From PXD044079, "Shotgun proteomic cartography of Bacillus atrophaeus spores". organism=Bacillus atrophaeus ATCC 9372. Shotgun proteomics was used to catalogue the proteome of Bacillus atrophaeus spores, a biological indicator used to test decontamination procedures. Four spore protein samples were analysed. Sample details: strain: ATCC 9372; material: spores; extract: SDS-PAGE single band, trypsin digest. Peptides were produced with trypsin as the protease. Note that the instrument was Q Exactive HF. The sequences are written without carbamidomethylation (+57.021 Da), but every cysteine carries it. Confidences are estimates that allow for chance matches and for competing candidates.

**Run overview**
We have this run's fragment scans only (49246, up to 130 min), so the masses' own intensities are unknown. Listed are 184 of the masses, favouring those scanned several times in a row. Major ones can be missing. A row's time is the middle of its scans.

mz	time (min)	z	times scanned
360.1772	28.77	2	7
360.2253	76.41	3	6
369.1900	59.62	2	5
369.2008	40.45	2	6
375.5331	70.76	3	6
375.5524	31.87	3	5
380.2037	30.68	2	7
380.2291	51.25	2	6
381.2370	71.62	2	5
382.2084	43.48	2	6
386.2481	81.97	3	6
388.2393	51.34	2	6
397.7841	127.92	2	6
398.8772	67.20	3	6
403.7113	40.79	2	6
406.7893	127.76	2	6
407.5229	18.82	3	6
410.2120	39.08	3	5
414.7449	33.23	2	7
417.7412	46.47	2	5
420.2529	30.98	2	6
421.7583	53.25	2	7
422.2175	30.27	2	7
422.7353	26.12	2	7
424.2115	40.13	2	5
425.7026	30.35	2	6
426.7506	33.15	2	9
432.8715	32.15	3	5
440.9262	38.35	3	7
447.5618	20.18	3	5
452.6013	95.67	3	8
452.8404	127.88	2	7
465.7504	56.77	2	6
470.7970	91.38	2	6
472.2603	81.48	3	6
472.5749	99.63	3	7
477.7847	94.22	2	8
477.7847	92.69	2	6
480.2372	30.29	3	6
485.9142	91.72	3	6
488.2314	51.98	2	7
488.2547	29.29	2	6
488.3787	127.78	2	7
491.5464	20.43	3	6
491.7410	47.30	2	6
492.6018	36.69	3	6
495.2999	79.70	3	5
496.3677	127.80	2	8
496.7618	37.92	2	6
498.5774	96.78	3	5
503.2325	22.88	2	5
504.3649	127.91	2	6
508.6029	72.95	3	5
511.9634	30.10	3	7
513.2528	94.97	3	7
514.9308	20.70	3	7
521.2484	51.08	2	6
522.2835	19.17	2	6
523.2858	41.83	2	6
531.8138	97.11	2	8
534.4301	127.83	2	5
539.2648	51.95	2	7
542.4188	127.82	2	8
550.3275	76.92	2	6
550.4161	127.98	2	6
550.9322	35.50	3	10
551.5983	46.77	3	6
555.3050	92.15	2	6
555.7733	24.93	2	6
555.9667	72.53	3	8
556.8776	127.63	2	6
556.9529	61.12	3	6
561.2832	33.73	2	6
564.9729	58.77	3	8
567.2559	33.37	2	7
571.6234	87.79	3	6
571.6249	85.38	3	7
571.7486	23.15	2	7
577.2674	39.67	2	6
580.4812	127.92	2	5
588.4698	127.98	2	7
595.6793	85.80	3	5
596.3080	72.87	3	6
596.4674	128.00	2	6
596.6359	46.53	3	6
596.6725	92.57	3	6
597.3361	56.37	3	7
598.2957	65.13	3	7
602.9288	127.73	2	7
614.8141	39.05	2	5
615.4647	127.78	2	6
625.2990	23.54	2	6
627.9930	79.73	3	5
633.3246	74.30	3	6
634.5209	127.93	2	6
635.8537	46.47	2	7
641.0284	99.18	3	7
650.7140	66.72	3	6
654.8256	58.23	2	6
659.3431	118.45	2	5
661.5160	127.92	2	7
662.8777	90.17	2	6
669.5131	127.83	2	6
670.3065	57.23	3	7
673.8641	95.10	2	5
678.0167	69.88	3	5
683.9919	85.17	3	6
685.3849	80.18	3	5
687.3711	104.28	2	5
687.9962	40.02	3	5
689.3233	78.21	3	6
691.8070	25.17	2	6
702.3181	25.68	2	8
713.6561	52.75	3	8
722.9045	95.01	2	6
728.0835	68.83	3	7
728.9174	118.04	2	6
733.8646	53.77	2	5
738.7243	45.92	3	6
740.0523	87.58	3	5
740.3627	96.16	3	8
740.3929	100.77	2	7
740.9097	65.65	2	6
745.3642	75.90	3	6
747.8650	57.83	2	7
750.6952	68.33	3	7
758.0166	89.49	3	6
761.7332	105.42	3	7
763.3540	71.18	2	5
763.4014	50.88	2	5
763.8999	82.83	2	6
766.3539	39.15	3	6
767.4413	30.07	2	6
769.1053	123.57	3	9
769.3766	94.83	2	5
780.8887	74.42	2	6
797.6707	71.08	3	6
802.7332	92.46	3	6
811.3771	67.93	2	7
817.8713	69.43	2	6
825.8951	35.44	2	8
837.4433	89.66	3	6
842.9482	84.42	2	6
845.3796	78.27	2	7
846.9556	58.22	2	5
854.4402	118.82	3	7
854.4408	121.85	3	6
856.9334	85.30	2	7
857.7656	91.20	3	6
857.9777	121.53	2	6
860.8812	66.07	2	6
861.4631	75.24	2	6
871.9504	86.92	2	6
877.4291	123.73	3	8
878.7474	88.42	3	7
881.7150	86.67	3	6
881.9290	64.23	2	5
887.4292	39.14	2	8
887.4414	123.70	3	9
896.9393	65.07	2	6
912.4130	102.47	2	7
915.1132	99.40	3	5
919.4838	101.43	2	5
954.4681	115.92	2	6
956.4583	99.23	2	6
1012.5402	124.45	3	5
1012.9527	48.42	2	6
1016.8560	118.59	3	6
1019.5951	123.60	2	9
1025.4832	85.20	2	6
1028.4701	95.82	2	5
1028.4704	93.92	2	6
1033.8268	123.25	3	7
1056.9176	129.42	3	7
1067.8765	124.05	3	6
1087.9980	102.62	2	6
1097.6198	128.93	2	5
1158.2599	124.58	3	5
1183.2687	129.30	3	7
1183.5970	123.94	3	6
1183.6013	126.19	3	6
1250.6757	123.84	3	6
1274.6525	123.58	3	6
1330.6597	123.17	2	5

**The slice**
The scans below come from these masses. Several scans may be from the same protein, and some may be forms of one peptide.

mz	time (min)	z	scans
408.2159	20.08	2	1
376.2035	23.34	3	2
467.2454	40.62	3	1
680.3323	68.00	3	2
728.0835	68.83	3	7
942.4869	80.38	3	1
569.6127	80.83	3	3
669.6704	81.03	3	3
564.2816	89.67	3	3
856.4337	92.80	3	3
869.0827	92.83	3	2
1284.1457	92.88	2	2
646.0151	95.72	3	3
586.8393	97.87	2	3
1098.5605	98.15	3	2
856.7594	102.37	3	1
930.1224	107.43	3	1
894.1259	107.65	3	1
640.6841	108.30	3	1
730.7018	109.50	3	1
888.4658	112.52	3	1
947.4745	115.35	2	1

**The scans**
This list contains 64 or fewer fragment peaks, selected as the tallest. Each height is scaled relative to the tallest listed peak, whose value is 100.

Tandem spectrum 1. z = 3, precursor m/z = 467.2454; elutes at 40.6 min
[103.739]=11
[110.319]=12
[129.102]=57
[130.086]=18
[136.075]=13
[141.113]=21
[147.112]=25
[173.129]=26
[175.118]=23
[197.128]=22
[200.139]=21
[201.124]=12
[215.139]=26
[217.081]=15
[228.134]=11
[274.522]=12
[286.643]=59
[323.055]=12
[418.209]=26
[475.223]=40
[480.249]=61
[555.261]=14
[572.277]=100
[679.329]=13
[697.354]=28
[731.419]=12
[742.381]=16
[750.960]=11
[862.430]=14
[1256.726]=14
Fragment annotation:
mz,ion
175.118,y1
418.209,y3
475.223,y4
572.277,y5
286.643,y5^2
742.381,y7
555.261,y5-NH3
697.354,b7-H2O
215.139,a2
200.139,int AK
217.081,int TD
Ranked matches:
* ELTDAKGIPGNER: 0.90

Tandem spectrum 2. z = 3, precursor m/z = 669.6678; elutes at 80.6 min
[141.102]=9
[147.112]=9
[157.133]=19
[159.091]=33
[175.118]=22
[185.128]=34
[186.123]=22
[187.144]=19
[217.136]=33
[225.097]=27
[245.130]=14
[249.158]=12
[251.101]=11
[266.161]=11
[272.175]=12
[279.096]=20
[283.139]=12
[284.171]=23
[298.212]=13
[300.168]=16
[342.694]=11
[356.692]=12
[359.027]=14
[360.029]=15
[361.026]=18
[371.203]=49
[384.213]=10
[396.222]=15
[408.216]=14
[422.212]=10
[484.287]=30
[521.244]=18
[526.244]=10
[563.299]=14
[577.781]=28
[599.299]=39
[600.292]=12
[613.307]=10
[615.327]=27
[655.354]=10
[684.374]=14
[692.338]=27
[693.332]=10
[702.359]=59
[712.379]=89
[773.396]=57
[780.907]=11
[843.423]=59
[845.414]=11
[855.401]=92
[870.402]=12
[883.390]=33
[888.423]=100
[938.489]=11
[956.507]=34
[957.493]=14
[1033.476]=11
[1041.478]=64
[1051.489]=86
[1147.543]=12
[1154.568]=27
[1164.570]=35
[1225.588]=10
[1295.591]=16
Fragment annotation:
mz,ion
147.112,y1
284.171,y2
371.203,y3
484.287,y4
615.327,y5
702.359,y6
773.396,y7
888.423,y8
1051.489,y9
526.244,y9^2
1164.570,y10
599.299,b6
712.379,b7
356.692,b7^2
843.423,b8
422.212,b8^2
956.507,b9
266.161,y2-H2O
870.402,y8-H2O
1033.476,y9-H2O
1147.543,y10-NH3
186.123,int GK
217.136,int IM-CO
225.097,int SH
245.130,int IM
251.101,int YD-CO
279.096,int YD
283.139,int GPQ
396.222,int GPQI
Ranked matches:
* MGKGPQIMLYDASMISHK: 0.99

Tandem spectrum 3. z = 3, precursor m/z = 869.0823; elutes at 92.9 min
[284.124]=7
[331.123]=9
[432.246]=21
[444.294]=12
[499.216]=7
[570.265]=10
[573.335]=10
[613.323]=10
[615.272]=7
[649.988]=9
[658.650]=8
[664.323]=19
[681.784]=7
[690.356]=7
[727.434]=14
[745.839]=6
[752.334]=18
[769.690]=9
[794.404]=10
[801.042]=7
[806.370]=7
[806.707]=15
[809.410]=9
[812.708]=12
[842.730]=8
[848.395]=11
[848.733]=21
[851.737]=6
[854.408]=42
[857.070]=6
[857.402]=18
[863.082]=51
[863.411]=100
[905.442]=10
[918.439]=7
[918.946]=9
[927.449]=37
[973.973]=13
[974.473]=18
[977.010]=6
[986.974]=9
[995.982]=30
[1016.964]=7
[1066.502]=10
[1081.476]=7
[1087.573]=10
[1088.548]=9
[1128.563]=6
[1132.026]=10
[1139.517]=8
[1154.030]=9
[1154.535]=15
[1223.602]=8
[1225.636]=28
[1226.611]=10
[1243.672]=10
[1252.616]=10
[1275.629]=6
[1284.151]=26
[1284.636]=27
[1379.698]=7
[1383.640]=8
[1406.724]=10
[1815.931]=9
Fragment annotation: none made
Ranked matches: unidentified

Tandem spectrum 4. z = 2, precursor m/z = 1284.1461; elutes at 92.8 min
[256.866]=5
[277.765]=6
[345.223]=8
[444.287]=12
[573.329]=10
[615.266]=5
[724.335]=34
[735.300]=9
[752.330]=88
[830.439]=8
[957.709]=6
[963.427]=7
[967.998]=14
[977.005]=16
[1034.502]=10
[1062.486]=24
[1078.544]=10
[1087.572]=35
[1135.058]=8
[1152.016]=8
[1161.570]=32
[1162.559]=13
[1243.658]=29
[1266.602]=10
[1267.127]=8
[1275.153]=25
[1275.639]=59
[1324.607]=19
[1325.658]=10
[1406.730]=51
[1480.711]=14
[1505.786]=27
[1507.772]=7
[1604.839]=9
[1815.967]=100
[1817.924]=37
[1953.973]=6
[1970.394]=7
Fragment annotation:
mz,ion
345.223,y3
444.287,y4
573.329,y5
830.439,y7
1087.572,y10
1243.658,y12
1406.730,y13
1505.786,y14
1604.839,y15
1815.967,y17
977.005,y18^2
1135.058,y21^2
615.266,b6
752.330,b7
963.427,b9
1062.486,b10
1161.570,b11
1324.607,b12
1480.711,b14
967.998,y18-H2O^2
735.300,b7-NH3
724.335,a7
1034.502,a10
1275.153,prec-H2O^2
1275.639,prec-NH3^2
Ranked matches:
* GLQNSDHPNVVYGVGTVQEEVGLR: 0.99

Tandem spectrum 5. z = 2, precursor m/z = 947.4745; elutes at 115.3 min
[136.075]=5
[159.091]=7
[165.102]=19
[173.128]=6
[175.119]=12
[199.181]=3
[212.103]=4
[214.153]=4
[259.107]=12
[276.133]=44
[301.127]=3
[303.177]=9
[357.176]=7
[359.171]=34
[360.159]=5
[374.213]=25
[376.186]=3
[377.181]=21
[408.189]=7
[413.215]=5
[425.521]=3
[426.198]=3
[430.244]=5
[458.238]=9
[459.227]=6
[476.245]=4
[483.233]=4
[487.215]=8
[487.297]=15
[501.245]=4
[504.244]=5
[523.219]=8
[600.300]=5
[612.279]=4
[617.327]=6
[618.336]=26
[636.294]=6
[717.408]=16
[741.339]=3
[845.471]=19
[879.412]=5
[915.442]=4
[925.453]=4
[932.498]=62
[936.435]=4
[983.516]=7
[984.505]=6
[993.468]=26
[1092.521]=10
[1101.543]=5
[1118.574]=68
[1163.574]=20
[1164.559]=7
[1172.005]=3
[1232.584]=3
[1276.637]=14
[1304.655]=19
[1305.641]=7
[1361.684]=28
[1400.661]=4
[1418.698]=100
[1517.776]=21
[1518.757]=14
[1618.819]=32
Fragment annotation:
mz,ion
175.119,y1
303.177,y2
374.213,y3
487.297,y4
618.336,y5
717.408,y6
845.471,y7
932.498,y8
1118.574,y9
1304.655,y10
1361.684,y11
1418.698,y12
1517.776,y13
1618.819,y14
276.133,b2
377.181,b3
476.245,b4
1101.543,y9-NH3
259.107,b2-NH3
359.171,b3-H2O
360.159,b3-NH3
458.238,b4-H2O
459.227,b4-NH3
301.127,int GGW
501.245,int WSQV
159.091,imm. W
Ranked matches:
* FQTVGGWWSQVMLAQR: 0.99
Further peaks fit a co-eluting peptide: QIDFLLAVGGGSVIDCTK (2+), giving b3 357.176, y3 408.189, b4 504.244, y4 523.219, b5 617.327, y10 993.468, y12 1163.574

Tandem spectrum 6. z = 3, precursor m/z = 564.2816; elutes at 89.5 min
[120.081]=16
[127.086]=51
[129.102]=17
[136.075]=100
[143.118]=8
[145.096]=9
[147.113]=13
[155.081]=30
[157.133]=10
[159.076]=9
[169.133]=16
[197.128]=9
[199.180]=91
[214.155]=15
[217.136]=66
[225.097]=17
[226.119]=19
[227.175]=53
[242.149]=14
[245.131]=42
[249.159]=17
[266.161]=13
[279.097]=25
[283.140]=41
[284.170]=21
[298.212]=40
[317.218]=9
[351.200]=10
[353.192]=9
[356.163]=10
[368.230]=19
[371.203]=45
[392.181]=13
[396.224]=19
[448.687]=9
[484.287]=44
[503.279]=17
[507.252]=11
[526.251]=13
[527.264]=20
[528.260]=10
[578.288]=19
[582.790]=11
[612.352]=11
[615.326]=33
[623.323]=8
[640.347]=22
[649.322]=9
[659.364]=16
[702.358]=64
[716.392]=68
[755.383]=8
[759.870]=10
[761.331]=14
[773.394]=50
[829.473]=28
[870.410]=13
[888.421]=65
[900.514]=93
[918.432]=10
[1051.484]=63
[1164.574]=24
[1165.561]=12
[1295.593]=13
Relative to scan 2, the neutral mass is about 316.16 Da lighter. Shared peaks include that scan's y4, y5, y6, y7, y8, y9, y9^2 and y10. Shifted by that mass: scan 2's b6 to 283.140 (b3 here), b7 to 396.224 (b4 here), b8 to 527.264 (b5 here), b9 to 640.347 (b6 here).
Fragment annotation:
mz,ion
147.113,y1
284.170,y2
371.203,y3
484.287,y4
615.326,y5
702.358,y6
773.394,y7
888.421,y8
1051.484,y9
526.251,y9^2
1164.574,y10
582.790,y10^2
155.081,b2
283.140,b3
396.224,b4
527.264,b5
640.347,b6
918.432,b8
129.102,y1-H2O
266.161,y2-H2O
353.192,y3-H2O
755.383,y7-H2O
870.410,y8-H2O
759.870,y13-H2O^2
623.323,b6-NH3
127.086,a2
368.230,a4
612.352,a6
159.076,int AS
214.155,int QI-CO
217.136,int IM-CO
225.097,int SH
226.119,int PQ
242.149,int QI
245.131,int IM
279.097,int YD
392.181,int LYD
136.075,imm. Y
Ranked matches:
* GPQIMLYDASMISHK: 0.99
Further peaks fit a co-eluting peptide: IIALGGVGEIGK (2+), giving b2 227.175, b3 298.212, y3 317.218, y5 503.279, y8 716.392, y9 829.473, y10 900.514

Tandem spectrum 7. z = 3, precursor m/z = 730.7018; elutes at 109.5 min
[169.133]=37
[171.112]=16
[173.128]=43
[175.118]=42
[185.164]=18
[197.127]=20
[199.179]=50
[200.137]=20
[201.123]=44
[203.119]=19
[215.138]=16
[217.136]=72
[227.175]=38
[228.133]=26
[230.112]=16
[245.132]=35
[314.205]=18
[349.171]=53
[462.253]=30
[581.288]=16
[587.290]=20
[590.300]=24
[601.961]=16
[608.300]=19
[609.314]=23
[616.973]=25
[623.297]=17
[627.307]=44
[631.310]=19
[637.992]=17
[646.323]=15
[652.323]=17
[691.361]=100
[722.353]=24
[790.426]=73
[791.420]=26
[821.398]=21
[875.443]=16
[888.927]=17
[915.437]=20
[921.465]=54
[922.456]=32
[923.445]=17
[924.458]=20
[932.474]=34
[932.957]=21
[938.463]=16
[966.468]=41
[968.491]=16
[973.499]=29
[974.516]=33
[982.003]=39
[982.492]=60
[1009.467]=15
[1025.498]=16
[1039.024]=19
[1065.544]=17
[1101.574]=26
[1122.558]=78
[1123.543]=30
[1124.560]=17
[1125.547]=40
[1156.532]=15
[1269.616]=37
Fragment annotation:
mz,ion
349.171,y3
462.253,y4
691.361,y6
790.426,y7
921.465,y8
1125.547,y10
973.499,y18^2
245.132,b2
609.314,b6
966.468,b9
1065.544,b10
1122.558,b11
1269.616,b12
915.437,y17-NH3^2
217.136,a2
228.133,int VAG
Ranked matches:
* IMVAGHLDEVGFMVTQISDK: 0.99

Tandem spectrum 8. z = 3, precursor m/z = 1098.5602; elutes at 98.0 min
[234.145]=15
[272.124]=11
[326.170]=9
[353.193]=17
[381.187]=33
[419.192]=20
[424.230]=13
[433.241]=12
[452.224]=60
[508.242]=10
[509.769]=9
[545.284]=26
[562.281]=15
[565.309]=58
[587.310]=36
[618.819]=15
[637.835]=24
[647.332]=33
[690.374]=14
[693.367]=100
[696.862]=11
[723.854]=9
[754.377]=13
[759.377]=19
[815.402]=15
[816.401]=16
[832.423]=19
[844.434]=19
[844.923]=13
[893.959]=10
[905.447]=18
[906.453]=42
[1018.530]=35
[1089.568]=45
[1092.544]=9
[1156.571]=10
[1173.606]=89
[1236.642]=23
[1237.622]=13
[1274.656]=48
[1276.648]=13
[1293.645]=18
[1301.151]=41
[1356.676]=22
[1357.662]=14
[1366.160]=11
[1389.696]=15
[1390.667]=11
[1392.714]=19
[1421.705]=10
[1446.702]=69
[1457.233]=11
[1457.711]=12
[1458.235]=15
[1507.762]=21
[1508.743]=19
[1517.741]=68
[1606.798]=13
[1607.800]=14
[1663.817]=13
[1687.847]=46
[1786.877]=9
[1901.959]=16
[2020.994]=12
Fragment annotation:
mz,ion
234.145,y2
433.241,y4
562.281,y5
690.374,y6
906.453,y8
1173.606,y11
587.310,y11^2
1274.656,y12
637.835,y12^2
1389.696,y13
1446.702,y14
723.854,y14^2
1517.741,y15
759.377,y15^2
1687.847,y17
844.434,y17^2
893.959,y18^2
1901.959,y19
1301.151,y26^2
1421.705,y28^2
1457.233,y29^2
381.187,b4
452.224,b5
565.309,b6
693.367,b7
905.447,b9
1018.530,b10
509.769,b10^2
1089.568,b11
545.284,b11^2
1236.642,b12
618.819,b12^2
1293.645,b13
647.332,b13^2
1392.714,b14
696.862,b14^2
1507.762,b15
754.377,b15^2
1606.798,b16
1663.817,b17
832.423,b17^2
1156.571,y11-NH3
1356.676,y27-NH3^2
1276.648,b13-NH3
1457.711,b30-H2O^2
1458.235,b30-NH3^2
353.193,a4
424.230,a5
1092.544,prec-H2O^3
272.124,int GVD
326.170,int PDI
419.192,int FGVD
1607.800,b16+i
Ranked matches:
* TAAHAIQPDIAFGVDVGIAGDTPGISEKEAQSK: 0.99

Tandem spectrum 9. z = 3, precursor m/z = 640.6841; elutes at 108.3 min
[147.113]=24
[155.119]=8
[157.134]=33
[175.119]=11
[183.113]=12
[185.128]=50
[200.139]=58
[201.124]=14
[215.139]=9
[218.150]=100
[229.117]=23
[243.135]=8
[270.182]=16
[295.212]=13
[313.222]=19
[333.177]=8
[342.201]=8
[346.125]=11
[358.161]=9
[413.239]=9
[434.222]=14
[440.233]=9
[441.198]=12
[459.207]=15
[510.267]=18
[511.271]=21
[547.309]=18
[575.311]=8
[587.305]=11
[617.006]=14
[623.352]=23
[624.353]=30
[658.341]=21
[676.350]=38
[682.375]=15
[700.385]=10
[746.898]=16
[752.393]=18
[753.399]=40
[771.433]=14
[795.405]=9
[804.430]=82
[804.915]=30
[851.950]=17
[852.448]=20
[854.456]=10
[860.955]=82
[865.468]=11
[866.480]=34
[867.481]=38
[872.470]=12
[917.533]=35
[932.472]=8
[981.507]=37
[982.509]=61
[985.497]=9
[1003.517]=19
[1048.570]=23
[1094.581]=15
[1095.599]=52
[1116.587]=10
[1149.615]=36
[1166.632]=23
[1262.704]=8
Fragment annotation:
mz,ion
147.113,y1
218.150,y2
333.177,y3
434.222,y4
547.309,y5
676.350,y6
917.533,y8
1048.570,y9
1149.615,y10
575.311,y10^2
1262.704,y11
682.375,y12^2
746.898,y13^2
860.955,y15^2
617.006,y16^3
200.139,b2
313.222,b3
658.341,b6
771.433,b7
872.470,b8
1003.517,b9
1116.587,b10
851.950,b15^2
201.124,y2-NH3
795.405,y14-H2O^2
852.448,y15-NH3^2
183.113,b2-NH3
295.212,b3-H2O
854.456,b8-H2O
985.497,b9-H2O
215.139,int TL
229.117,int LD
243.135,int EL
346.125,int DET
358.161,int LDE
459.207,int LDET
Ranked matches:
* AKLDETLTMLKELTDAK: 0.99
Further peaks fit a co-eluting peptide: LALDLEIATYR (2+), giving y1 175.119, b2 185.128, b4 413.239, y4 510.267, y5 623.352, y6 752.393

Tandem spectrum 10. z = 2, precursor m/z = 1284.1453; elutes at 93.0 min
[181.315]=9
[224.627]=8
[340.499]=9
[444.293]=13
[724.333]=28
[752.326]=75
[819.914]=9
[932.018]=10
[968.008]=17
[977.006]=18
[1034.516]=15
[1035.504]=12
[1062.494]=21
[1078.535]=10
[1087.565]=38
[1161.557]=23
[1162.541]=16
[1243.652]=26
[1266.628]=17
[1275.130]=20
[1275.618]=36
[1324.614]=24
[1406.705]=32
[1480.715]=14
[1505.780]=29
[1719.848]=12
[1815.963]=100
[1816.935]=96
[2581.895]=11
The same precursor as scan 4 and at about the same time. Shared peaks include that scan's b14, y4, y10, y12, y13, y14, y17 and y18^2.
Fragment annotation:
mz,ion
444.293,y4
1087.565,y10
1243.652,y12
1406.705,y13
1505.780,y14
1815.963,y17
977.006,y18^2
1034.516,y19^2
752.326,b7
1062.494,b10
1161.557,b11
1324.614,b12
1480.715,b14
968.008,y18-H2O^2
1719.848,b17-H2O
724.333,a7
1275.130,prec-H2O^2
1275.618,prec-NH3^2
Ranked matches:
* GLQNSDHPNVVYGVGTVQEEVGLR: 0.90

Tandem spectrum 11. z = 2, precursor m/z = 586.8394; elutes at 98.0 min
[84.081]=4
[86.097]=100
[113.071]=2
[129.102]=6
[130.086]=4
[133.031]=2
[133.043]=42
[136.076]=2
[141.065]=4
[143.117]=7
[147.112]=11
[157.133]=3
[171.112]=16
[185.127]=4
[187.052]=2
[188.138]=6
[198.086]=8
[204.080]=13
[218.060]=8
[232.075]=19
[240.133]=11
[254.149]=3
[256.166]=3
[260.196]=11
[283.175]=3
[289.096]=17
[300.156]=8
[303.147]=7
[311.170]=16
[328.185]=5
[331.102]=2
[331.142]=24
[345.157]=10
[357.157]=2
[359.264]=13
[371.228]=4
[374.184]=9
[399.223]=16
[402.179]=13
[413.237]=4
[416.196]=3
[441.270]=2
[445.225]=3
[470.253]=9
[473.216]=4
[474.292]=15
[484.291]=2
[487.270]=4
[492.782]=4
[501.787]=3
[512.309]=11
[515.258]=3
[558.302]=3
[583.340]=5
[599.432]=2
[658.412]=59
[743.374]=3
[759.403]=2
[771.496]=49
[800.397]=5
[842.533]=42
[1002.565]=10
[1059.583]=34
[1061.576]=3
Fragment annotation:
mz,ion
147.112,y1
260.196,y2
359.264,y3
474.292,y4
658.412,y6
771.496,y7
842.533,y8
1002.565,y9
501.787,y9^2
1059.583,y10
171.112,b2
331.142,b3
402.179,b4
515.258,b5
129.102,y1-H2O
130.086,y1-NH3
492.782,y9-H2O^2
143.117,a2
303.147,a3
374.184,a4
487.270,a5
157.133,int AI-CO
185.127,int AI
204.080,int CA-CO
218.060,int GC
232.075,int CA
256.166,int AIA
289.096,int GCA
300.156,int AID
328.185,int IDV
345.157,int CAI
399.223,int AIDV
413.237,int IAID
416.196,int CAIA
441.270,int IDVL
84.081,imm. K-NH3
86.097,imm. L/I
133.043,imm. C(cam)
Ranked matches:
* IGCAIAIDVLK: 0.99

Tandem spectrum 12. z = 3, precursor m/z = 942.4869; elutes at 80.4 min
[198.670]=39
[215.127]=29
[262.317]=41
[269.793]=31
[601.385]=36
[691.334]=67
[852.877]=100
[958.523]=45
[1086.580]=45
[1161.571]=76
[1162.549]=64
Fragment annotation:
mz,ion
601.385,y6
958.523,y9
1086.580,y10
1161.571,b11
691.334,b13^2
Ranked matches:
* GLQNSDHPNVVYGVGTVQEEVGLRGAK isolated at M+2: 0.60

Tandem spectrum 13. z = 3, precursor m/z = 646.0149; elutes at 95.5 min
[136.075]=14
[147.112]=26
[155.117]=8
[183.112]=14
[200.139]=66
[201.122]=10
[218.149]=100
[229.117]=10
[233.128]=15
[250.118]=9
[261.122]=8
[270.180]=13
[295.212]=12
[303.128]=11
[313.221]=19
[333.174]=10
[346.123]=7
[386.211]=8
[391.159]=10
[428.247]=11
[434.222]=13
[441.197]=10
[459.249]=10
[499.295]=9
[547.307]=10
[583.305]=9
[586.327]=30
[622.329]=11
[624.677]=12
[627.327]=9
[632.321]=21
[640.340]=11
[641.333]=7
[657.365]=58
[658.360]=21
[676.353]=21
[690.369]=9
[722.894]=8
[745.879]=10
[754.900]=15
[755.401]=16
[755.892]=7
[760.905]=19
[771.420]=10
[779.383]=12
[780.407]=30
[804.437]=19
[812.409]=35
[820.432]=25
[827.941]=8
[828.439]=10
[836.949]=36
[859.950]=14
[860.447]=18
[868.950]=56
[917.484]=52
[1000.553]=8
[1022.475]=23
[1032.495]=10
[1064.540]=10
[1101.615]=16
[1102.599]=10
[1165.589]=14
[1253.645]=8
Relative to scan 9, the neutral mass is about 15.99 Da heavier. Shared peaks include that scan's b3, b7, y1, y2, y3, y4, y5 and y6. Shifted by that mass, divided by the ion's charge: that scan's b15^2 to 859.950, y10^2 to 583.305, y12^2 to 690.369, y13^2 to 754.900, y15^2 to 868.950.
Fragment annotation:
mz,ion
147.112,y1
218.149,y2
333.174,y3
434.222,y4
547.307,y5
676.353,y6
804.437,y7
583.305,y10^2
690.369,y12^2
754.900,y13^2
812.409,y14^2
868.950,y15^2
200.139,b2
313.221,b3
428.247,b4
771.420,b7
386.211,b7^2
859.950,b15^2
201.122,y2-NH3
1101.615,y10-CH4SO
722.894,y13-CH4SO^2
745.879,y13-H2O^2
780.407,y14-CH4SO^2
836.949,y15-CH4SO^2
860.447,y15-NH3^2
183.112,b2-NH3
295.212,b3-H2O
622.329,b11-NH3^2
624.677,prec-CH4SO^3
640.340,prec-NH3^3
229.117,int LD
346.123,int DET
755.401,y13^2+i
Ranked matches:
* AKLDETLTM(+15.99)LKELTDAK: 0.99

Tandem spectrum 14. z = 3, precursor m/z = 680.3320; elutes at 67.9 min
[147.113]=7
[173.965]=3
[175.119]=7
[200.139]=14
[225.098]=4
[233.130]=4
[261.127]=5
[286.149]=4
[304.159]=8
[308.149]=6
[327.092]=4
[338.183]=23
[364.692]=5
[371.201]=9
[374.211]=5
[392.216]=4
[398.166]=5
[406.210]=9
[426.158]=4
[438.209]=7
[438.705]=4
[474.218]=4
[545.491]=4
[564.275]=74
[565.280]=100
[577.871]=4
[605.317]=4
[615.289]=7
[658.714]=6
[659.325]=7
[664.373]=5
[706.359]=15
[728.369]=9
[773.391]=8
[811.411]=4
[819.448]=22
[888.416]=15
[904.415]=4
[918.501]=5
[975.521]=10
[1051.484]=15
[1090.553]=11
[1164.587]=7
Relative to scan 2, the neutral mass is about 31.99 Da heavier. Recurring here: that scan's y1, y3, y7, y8, y9 and y10. Moved by the same mass, divided by the ion's charge: that scan's b8^2 to 438.209.
Fragment annotation:
mz,ion
147.113,y1
371.201,y3
773.391,y7
888.416,y8
1051.484,y9
1164.587,y10
615.289,b6
308.149,b6^2
728.369,b7
364.692,b7^2
438.209,b8^2
664.373,b7-CH4SO
811.411,b8-CH4SO
Ranked matches:
* M(+15.99)GKGPQIM(+15.99)LYDASMISHK: 0.90

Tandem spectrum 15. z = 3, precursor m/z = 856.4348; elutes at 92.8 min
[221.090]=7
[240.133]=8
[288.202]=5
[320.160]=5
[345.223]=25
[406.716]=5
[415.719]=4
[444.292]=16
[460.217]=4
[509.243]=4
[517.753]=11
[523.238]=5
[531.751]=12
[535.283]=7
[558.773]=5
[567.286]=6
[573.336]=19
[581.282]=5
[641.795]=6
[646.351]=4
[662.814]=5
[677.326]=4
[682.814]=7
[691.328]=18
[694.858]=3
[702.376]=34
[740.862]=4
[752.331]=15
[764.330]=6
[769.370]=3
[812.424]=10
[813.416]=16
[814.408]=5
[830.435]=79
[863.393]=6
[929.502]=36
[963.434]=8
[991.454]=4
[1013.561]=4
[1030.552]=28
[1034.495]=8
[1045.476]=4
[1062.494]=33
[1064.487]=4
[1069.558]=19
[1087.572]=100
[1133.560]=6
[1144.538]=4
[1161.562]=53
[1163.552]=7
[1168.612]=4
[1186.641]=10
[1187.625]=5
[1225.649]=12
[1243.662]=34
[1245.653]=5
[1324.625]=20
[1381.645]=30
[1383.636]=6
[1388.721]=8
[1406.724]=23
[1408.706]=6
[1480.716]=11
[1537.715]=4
Same neutral mass as scan 4, at another charge and at about the same time. Recurring here: scan 4's b14, y3, y4, y5, y7, y10, y12 and y13.
Fragment annotation:
mz,ion
288.202,y2
345.223,y3
444.292,y4
573.336,y5
702.376,y6
830.435,y7
415.719,y7^2
929.502,y8
1030.552,y9
1087.572,y10
1186.641,y11
1243.662,y12
1406.724,y13
752.331,b7
963.434,b9
1062.494,b10
531.751,b10^2
1161.562,b11
581.282,b11^2
1324.625,b12
662.814,b12^2
1381.645,b13
691.328,b13^2
1480.716,b14
740.862,b14^2
769.370,b15^2
812.424,y7-H2O
813.416,y7-NH3
406.716,y7-H2O^2
1069.558,y10-H2O
535.283,y10-H2O^2
1225.649,y12-H2O
1388.721,y13-H2O
694.858,y13-H2O^2
1045.476,b10-NH3
523.238,b10-NH3^2
1144.538,b11-NH3
682.814,b13-NH3^2
1034.495,a10
1133.560,a11
221.090,int YG
320.160,int VYG
Ranked matches:
* GLQNSDHPNVVYGVGTVQEEVGLR: 0.99

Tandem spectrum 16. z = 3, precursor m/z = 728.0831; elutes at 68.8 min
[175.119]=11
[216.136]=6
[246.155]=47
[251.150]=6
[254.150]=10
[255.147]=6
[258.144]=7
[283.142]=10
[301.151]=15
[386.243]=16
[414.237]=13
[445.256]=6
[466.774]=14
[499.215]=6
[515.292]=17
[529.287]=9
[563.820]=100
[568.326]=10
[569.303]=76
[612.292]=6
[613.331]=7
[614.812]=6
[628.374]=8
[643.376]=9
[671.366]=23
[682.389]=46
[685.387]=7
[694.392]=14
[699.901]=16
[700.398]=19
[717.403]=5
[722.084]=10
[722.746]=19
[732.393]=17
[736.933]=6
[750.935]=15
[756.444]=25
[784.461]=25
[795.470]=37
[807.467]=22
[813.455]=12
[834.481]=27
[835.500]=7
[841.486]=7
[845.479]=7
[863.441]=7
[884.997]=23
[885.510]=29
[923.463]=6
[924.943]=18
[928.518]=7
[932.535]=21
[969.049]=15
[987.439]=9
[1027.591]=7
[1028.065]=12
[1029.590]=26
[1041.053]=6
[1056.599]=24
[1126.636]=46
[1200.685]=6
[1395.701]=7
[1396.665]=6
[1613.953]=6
Fragment annotation:
mz,ion
175.119,y1
246.155,y2
569.303,y5
682.389,y6
795.470,y7
932.535,y8
466.774,y8^2
1029.590,y9
1126.636,y10
563.820,y10^2
699.901,y13^2
756.444,y14^2
834.481,y16^2
884.997,y17^2
1027.591,y20^2
301.151,b3
414.237,b4
515.292,b5
258.144,b5^2
671.366,b7
784.461,b8
841.486,b9
928.518,b10
1056.599,b11
694.392,b14^2
750.935,b15^2
1613.953,b16
807.467,b16^2
969.049,b19^2
283.142,b3-H2O
568.326,b12-H2O^2
685.387,b14-H2O^2
386.243,a4
643.376,a7
722.084,prec-H2O^3
216.136,int SK
251.150,int HI
445.256,int PPHI
700.398,y13^2+i
Ranked matches:
* KGDITGVIGSKPPHILPPEAR: 0.99

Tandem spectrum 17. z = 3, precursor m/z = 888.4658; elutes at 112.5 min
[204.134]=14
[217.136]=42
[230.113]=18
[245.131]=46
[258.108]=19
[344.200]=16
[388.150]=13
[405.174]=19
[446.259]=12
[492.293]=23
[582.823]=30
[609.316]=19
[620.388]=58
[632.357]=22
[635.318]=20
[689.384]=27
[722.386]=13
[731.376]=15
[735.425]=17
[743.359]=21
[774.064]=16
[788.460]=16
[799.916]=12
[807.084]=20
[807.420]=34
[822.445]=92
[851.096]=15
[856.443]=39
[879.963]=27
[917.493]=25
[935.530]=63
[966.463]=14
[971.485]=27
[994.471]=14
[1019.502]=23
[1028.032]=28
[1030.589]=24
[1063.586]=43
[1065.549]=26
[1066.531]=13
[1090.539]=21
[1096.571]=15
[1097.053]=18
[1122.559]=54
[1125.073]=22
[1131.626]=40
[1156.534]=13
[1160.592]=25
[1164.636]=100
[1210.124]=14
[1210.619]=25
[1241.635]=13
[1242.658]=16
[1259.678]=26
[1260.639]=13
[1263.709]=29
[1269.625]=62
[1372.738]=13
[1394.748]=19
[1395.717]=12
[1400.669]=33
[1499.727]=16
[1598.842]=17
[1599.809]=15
Compared with scan 7, the neutral mass is about 473.29 Da heavier. Recurring here: scan 7's b2, b6, b9, b10, b11 and b12. Shifted by that mass: that scan's y3 to 822.445 (y7 here), y4 to 935.530 (y8 here), y6 to 1164.636 (y10 here), y7 to 1263.709 (y11 here), y8 to 1394.748 (y12 here).
Fragment annotation:
mz,ion
492.293,y4
620.388,y5
822.445,y7
935.530,y8
1063.586,y9
1164.636,y10
582.823,y10^2
1263.709,y11
632.357,y11^2
1394.748,y12
1598.842,y14
799.916,y14^2
971.485,y17^2
1028.032,y18^2
1096.571,y19^2
1125.073,y20^2
1160.592,y21^2
774.064,y21^3
1210.124,y22^2
807.084,y22^3
245.131,b2
344.200,b3
609.316,b6
966.463,b9
1065.549,b10
1122.559,b11
1269.625,b12
635.318,b12^2
1400.669,b13
1499.727,b14
217.136,a2
1241.635,a12
230.113,int TQ
807.420,y22^3+i
1210.619,y22^2+i
Ranked matches:
* IMVAGHLDEVGFMVTQISDKGFLR: 0.90

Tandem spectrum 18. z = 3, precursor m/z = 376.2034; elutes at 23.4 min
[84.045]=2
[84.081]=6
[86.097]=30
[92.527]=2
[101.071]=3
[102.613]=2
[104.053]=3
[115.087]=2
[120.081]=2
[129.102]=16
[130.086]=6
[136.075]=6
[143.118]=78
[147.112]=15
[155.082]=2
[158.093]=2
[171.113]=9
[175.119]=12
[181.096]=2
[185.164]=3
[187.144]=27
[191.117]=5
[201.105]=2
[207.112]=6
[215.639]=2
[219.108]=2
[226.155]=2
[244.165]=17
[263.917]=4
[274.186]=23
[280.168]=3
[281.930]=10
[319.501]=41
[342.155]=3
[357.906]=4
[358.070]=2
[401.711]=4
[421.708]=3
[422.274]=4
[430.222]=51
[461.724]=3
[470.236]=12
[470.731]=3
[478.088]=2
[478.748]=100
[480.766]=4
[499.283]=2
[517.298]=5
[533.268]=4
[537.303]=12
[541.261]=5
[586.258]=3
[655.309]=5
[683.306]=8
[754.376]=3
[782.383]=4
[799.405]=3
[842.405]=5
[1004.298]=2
Fragment annotation:
mz,ion
175.119,y1
274.186,y2
280.168,y4^2
401.711,y6^2
430.222,y7^2
478.748,y8^2
319.501,y8^3
171.113,b2
158.093,y1-NH3
842.405,y7-NH3
421.708,y7-NH3^2
470.236,y8-NH3^2
143.118,a2
155.082,int PG
683.306,int PGNERE
84.045,imm. E-H2O
86.097,imm. L/I
Ranked matches:
* GIPGNEREVR: 0.99

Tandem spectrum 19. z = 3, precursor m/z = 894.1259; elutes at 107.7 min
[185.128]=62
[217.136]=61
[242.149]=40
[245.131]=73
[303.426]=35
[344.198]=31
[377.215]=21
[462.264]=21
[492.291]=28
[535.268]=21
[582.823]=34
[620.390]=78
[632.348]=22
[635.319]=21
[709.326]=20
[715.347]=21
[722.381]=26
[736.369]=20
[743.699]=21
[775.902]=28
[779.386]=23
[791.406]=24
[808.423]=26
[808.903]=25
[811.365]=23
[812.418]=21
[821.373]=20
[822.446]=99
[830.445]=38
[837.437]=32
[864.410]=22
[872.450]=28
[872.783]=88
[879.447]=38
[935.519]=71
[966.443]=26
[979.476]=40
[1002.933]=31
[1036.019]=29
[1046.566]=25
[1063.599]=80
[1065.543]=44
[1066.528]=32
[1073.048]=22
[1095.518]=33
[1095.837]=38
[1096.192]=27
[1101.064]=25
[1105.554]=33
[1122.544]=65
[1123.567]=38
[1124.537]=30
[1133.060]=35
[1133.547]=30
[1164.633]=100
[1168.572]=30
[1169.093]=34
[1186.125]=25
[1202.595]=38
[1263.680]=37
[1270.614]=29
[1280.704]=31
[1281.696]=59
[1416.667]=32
Fragment annotation:
mz,ion
492.291,y4
620.390,y5
822.446,y7
935.519,y8
1063.599,y9
1164.633,y10
582.823,y10^2
1263.680,y11
632.348,y11^2
979.476,y17^2
1036.019,y18^2
1133.060,y20^2
1168.572,y21^2
812.418,y22^3
245.131,b2
344.198,b3
837.437,b8
1065.543,b10
1122.544,b11
635.319,b12^2
1416.667,b13
808.903,b15^2
1046.566,y9-NH3
1101.064,y20-CH4SO^2
1124.537,y20-NH3^2
864.410,b16-NH3^2
217.136,a2
242.149,int QI
Ranked matches:
* IMVAGHLDEVGFM(+15.99)VTQISDKGFLR isolated at M+1: 0.99

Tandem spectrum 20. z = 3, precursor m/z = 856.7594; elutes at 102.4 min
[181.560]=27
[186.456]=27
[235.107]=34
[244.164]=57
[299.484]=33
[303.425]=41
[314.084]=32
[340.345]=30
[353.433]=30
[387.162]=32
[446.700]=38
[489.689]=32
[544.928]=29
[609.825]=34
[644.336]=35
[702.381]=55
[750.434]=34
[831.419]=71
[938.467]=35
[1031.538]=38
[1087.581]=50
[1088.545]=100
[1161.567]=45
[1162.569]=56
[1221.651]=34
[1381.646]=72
Compared with scan 15, this peptide measures about 0.97 Da heavier. The peaks in common include that scan's b11, b13 and y6. Shifted by that mass: scan 15's y7 to 831.419, y9 to 1031.538, y10 to 1088.545.
Fragment annotation:
mz,ion
702.381,y6
831.419,y7
1031.538,y9
1088.545,y10
1161.567,b11
1381.646,b13
1162.569,b11+i
Ranked matches:
* GLQNSDHPNVVYGVGTVQ(+0.98)EEVGLR: 0.90

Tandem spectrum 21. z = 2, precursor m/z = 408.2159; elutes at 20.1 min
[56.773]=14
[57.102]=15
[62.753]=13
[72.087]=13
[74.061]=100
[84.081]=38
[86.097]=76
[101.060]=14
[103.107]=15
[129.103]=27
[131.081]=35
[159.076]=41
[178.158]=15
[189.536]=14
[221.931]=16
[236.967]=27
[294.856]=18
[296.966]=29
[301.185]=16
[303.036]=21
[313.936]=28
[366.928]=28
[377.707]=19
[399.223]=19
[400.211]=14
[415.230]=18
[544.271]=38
Fragment annotation:
mz,ion
301.185,y3
415.230,y4
544.271,y5
159.076,b2
129.103,y1-H2O
74.061,a1
131.081,a2
84.081,imm. K-NH3
86.097,imm. L/I
Ranked matches:
* TGLENGPK: 0.99

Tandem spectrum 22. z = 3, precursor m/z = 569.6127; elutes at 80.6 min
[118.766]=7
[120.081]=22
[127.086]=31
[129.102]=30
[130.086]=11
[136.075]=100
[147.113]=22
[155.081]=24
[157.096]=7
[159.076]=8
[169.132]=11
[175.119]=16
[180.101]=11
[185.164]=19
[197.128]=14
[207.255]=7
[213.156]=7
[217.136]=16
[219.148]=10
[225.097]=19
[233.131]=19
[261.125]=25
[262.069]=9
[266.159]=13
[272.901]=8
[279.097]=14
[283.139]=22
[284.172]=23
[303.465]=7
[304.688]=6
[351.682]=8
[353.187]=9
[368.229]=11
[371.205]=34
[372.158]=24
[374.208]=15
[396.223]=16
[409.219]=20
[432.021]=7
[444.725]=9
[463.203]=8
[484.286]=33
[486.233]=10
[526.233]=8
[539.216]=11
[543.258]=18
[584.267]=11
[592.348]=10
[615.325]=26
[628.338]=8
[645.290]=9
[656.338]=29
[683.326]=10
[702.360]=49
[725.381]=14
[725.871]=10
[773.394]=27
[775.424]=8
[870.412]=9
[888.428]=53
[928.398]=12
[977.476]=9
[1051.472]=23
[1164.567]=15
Compared with scan 6, this peptide measures about 15.99 Da heavier. Shared peaks include that scan's y2, y3, y4, y5, y6, y7, y8 and y10. Moved by the same mass: that scan's b5 to 543.258, b6 to 656.338.
Fragment annotation:
mz,ion
147.113,y1
284.172,y2
371.205,y3
484.286,y4
615.325,y5
702.360,y6
351.682,y6^2
773.394,y7
888.428,y8
1164.567,y10
155.081,b2
283.139,b3
396.223,b4
543.258,b5
656.338,b6
129.102,y1-H2O
130.086,y1-NH3
266.159,y2-H2O
353.187,y3-H2O
870.412,y8-H2O
526.233,b5-NH3
127.086,a2
368.229,a4
159.076,int AS
225.097,int SH
233.131,int IM(+15.99)-CO
261.125,int IM(+15.99)
279.097,int YD
374.208,int IM(+15.99)L
486.233,int PQIM(+15.99)
539.216,int M(+15.99)LYD
136.075,imm. Y
Ranked matches:
* GPQIM(+15.99)LYDASMISHK: 0.99

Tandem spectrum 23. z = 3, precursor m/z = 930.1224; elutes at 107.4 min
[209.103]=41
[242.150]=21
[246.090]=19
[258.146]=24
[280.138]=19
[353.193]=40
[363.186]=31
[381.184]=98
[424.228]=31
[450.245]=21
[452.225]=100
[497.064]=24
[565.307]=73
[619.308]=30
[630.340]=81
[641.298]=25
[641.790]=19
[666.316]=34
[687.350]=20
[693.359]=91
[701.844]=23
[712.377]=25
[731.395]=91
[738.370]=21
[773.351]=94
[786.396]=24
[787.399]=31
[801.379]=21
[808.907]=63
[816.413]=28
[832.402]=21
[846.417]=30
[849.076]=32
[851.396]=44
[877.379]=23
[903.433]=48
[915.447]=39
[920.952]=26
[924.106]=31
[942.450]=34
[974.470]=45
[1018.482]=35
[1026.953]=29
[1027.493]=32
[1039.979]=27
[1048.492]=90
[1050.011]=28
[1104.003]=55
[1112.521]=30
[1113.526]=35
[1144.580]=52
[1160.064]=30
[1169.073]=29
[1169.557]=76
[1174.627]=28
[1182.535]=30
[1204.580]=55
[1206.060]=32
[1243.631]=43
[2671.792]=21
Compared with scan 8, the neutral mass is about 505.31 Da lighter. The peaks in common include that scan's b4, b5, b6 and b7. Shifted by that mass, divided by the ion's charge: scan 8's y26^2 to 1048.492 (y21^2 here), y28^2 to 1169.073 (y23^2 here), y29^2 to 1204.580 (y24^2 here).
Fragment annotation:
mz,ion
363.186,y3
630.340,y6
731.395,y7
846.417,y8
903.433,y9
974.470,y10
1144.580,y12
1243.631,y13
942.450,y19^2
1048.492,y21^2
1112.521,y22^2
1169.073,y23^2
1204.580,y24^2
849.076,y25^3
381.184,b4
452.225,b5
565.307,b6
693.359,b7
773.351,b15^2
851.396,b17^2
258.146,y2-H2O
1039.979,y21-NH3^2
1104.003,y22-NH3^2
1160.064,y23-H2O^2
353.193,a4
424.228,a5
924.106,prec-H2O^3
209.103,int AH
280.138,int AAH
450.245,int HAIQ
Ranked matches:
* TAAHAIQPDIAFGVDVGIAGDTPGISEK + a potassium ion in place of a proton (+37.956 Da) (site open): 0.90

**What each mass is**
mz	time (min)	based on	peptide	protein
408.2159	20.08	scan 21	TGLENGPK	YsdC (A0ABN3ZCD1)
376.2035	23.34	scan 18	GIPGNEREVR	YsdC (A0ABN3ZCD1)
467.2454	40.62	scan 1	ELTDAKGIPGNER	YsdC (A0ABN3ZCD1)
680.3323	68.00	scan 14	M(+15.99)GKGPQIM(+15.99)LYDASMISHK	YsdC (A0ABN3ZCD1)
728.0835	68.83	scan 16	KGDITGVIGSKPPHILPPEAR	YsdC (A0ABN3ZCD1)
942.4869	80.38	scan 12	GLQNSDHPNVVYGVGTVQEEVGLRGAK isolated at M+2 (uncertain)	YsdC (A0ABN3ZCD1), if the peptide is right
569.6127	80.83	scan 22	GPQIM(+15.99)LYDASMISHK	YsdC (A0ABN3ZCD1)
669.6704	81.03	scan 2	MGKGPQIMLYDASMISHK	YsdC (A0ABN3ZCD1)
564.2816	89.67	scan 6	GPQIMLYDASMISHK	YsdC (A0ABN3ZCD1)
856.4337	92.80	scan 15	GLQNSDHPNVVYGVGTVQEEVGLR	YsdC (A0ABN3ZCD1)
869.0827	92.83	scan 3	unknown	-
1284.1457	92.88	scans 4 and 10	GLQNSDHPNVVYGVGTVQEEVGLR	YsdC (A0ABN3ZCD1)
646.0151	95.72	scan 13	AKLDETLTM(+15.99)LKELTDAK	YsdC (A0ABN3ZCD1)
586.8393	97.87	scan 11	IGCAIAIDVLK	YsdC (A0ABN3ZCD1)
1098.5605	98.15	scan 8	TAAHAIQPDIAFGVDVGIAGDTPGISEKEAQSK	YsdC (A0ABN3ZCD1)
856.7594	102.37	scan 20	GLQNSDHPNVVYGVGTVQ(+0.98)EEVGLR	YsdC (A0ABN3ZCD1)
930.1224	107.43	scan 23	TAAHAIQPDIAFGVDVGIAGDTPGISEK with a potassium ion in place of a proton (+37.956 Da) (unlocalised)	YsdC (A0ABN3ZCD1)
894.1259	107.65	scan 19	IMVAGHLDEVGFM(+15.99)VTQISDKGFLR isolated at M+1	YsdC (A0ABN3ZCD1)
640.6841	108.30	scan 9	AKLDETLTMLKELTDAK	YsdC (A0ABN3ZCD1)
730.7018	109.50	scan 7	IMVAGHLDEVGFMVTQISDK	YsdC (A0ABN3ZCD1)
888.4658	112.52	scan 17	IMVAGHLDEVGFMVTQISDKGFLR	YsdC (A0ABN3ZCD1)
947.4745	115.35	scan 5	FQTVGGWWSQVMLAQR	YsdC (A0ABN3ZCD1)

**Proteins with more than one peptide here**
- Scans 1, 2, 4, 5, 6, 7, 8, 9, 10, 11, 13, 14, 15, 16, 17, 18, 19, 20, 21, 22 and 23: 14 peptides of YsdC (BATR1942_12190, A0ABN3ZCD1). These scans cover residues 2-28, 55-102, 109-129, 185-219 and 223-273 of its 361 residues. Scan 12 may belong here too.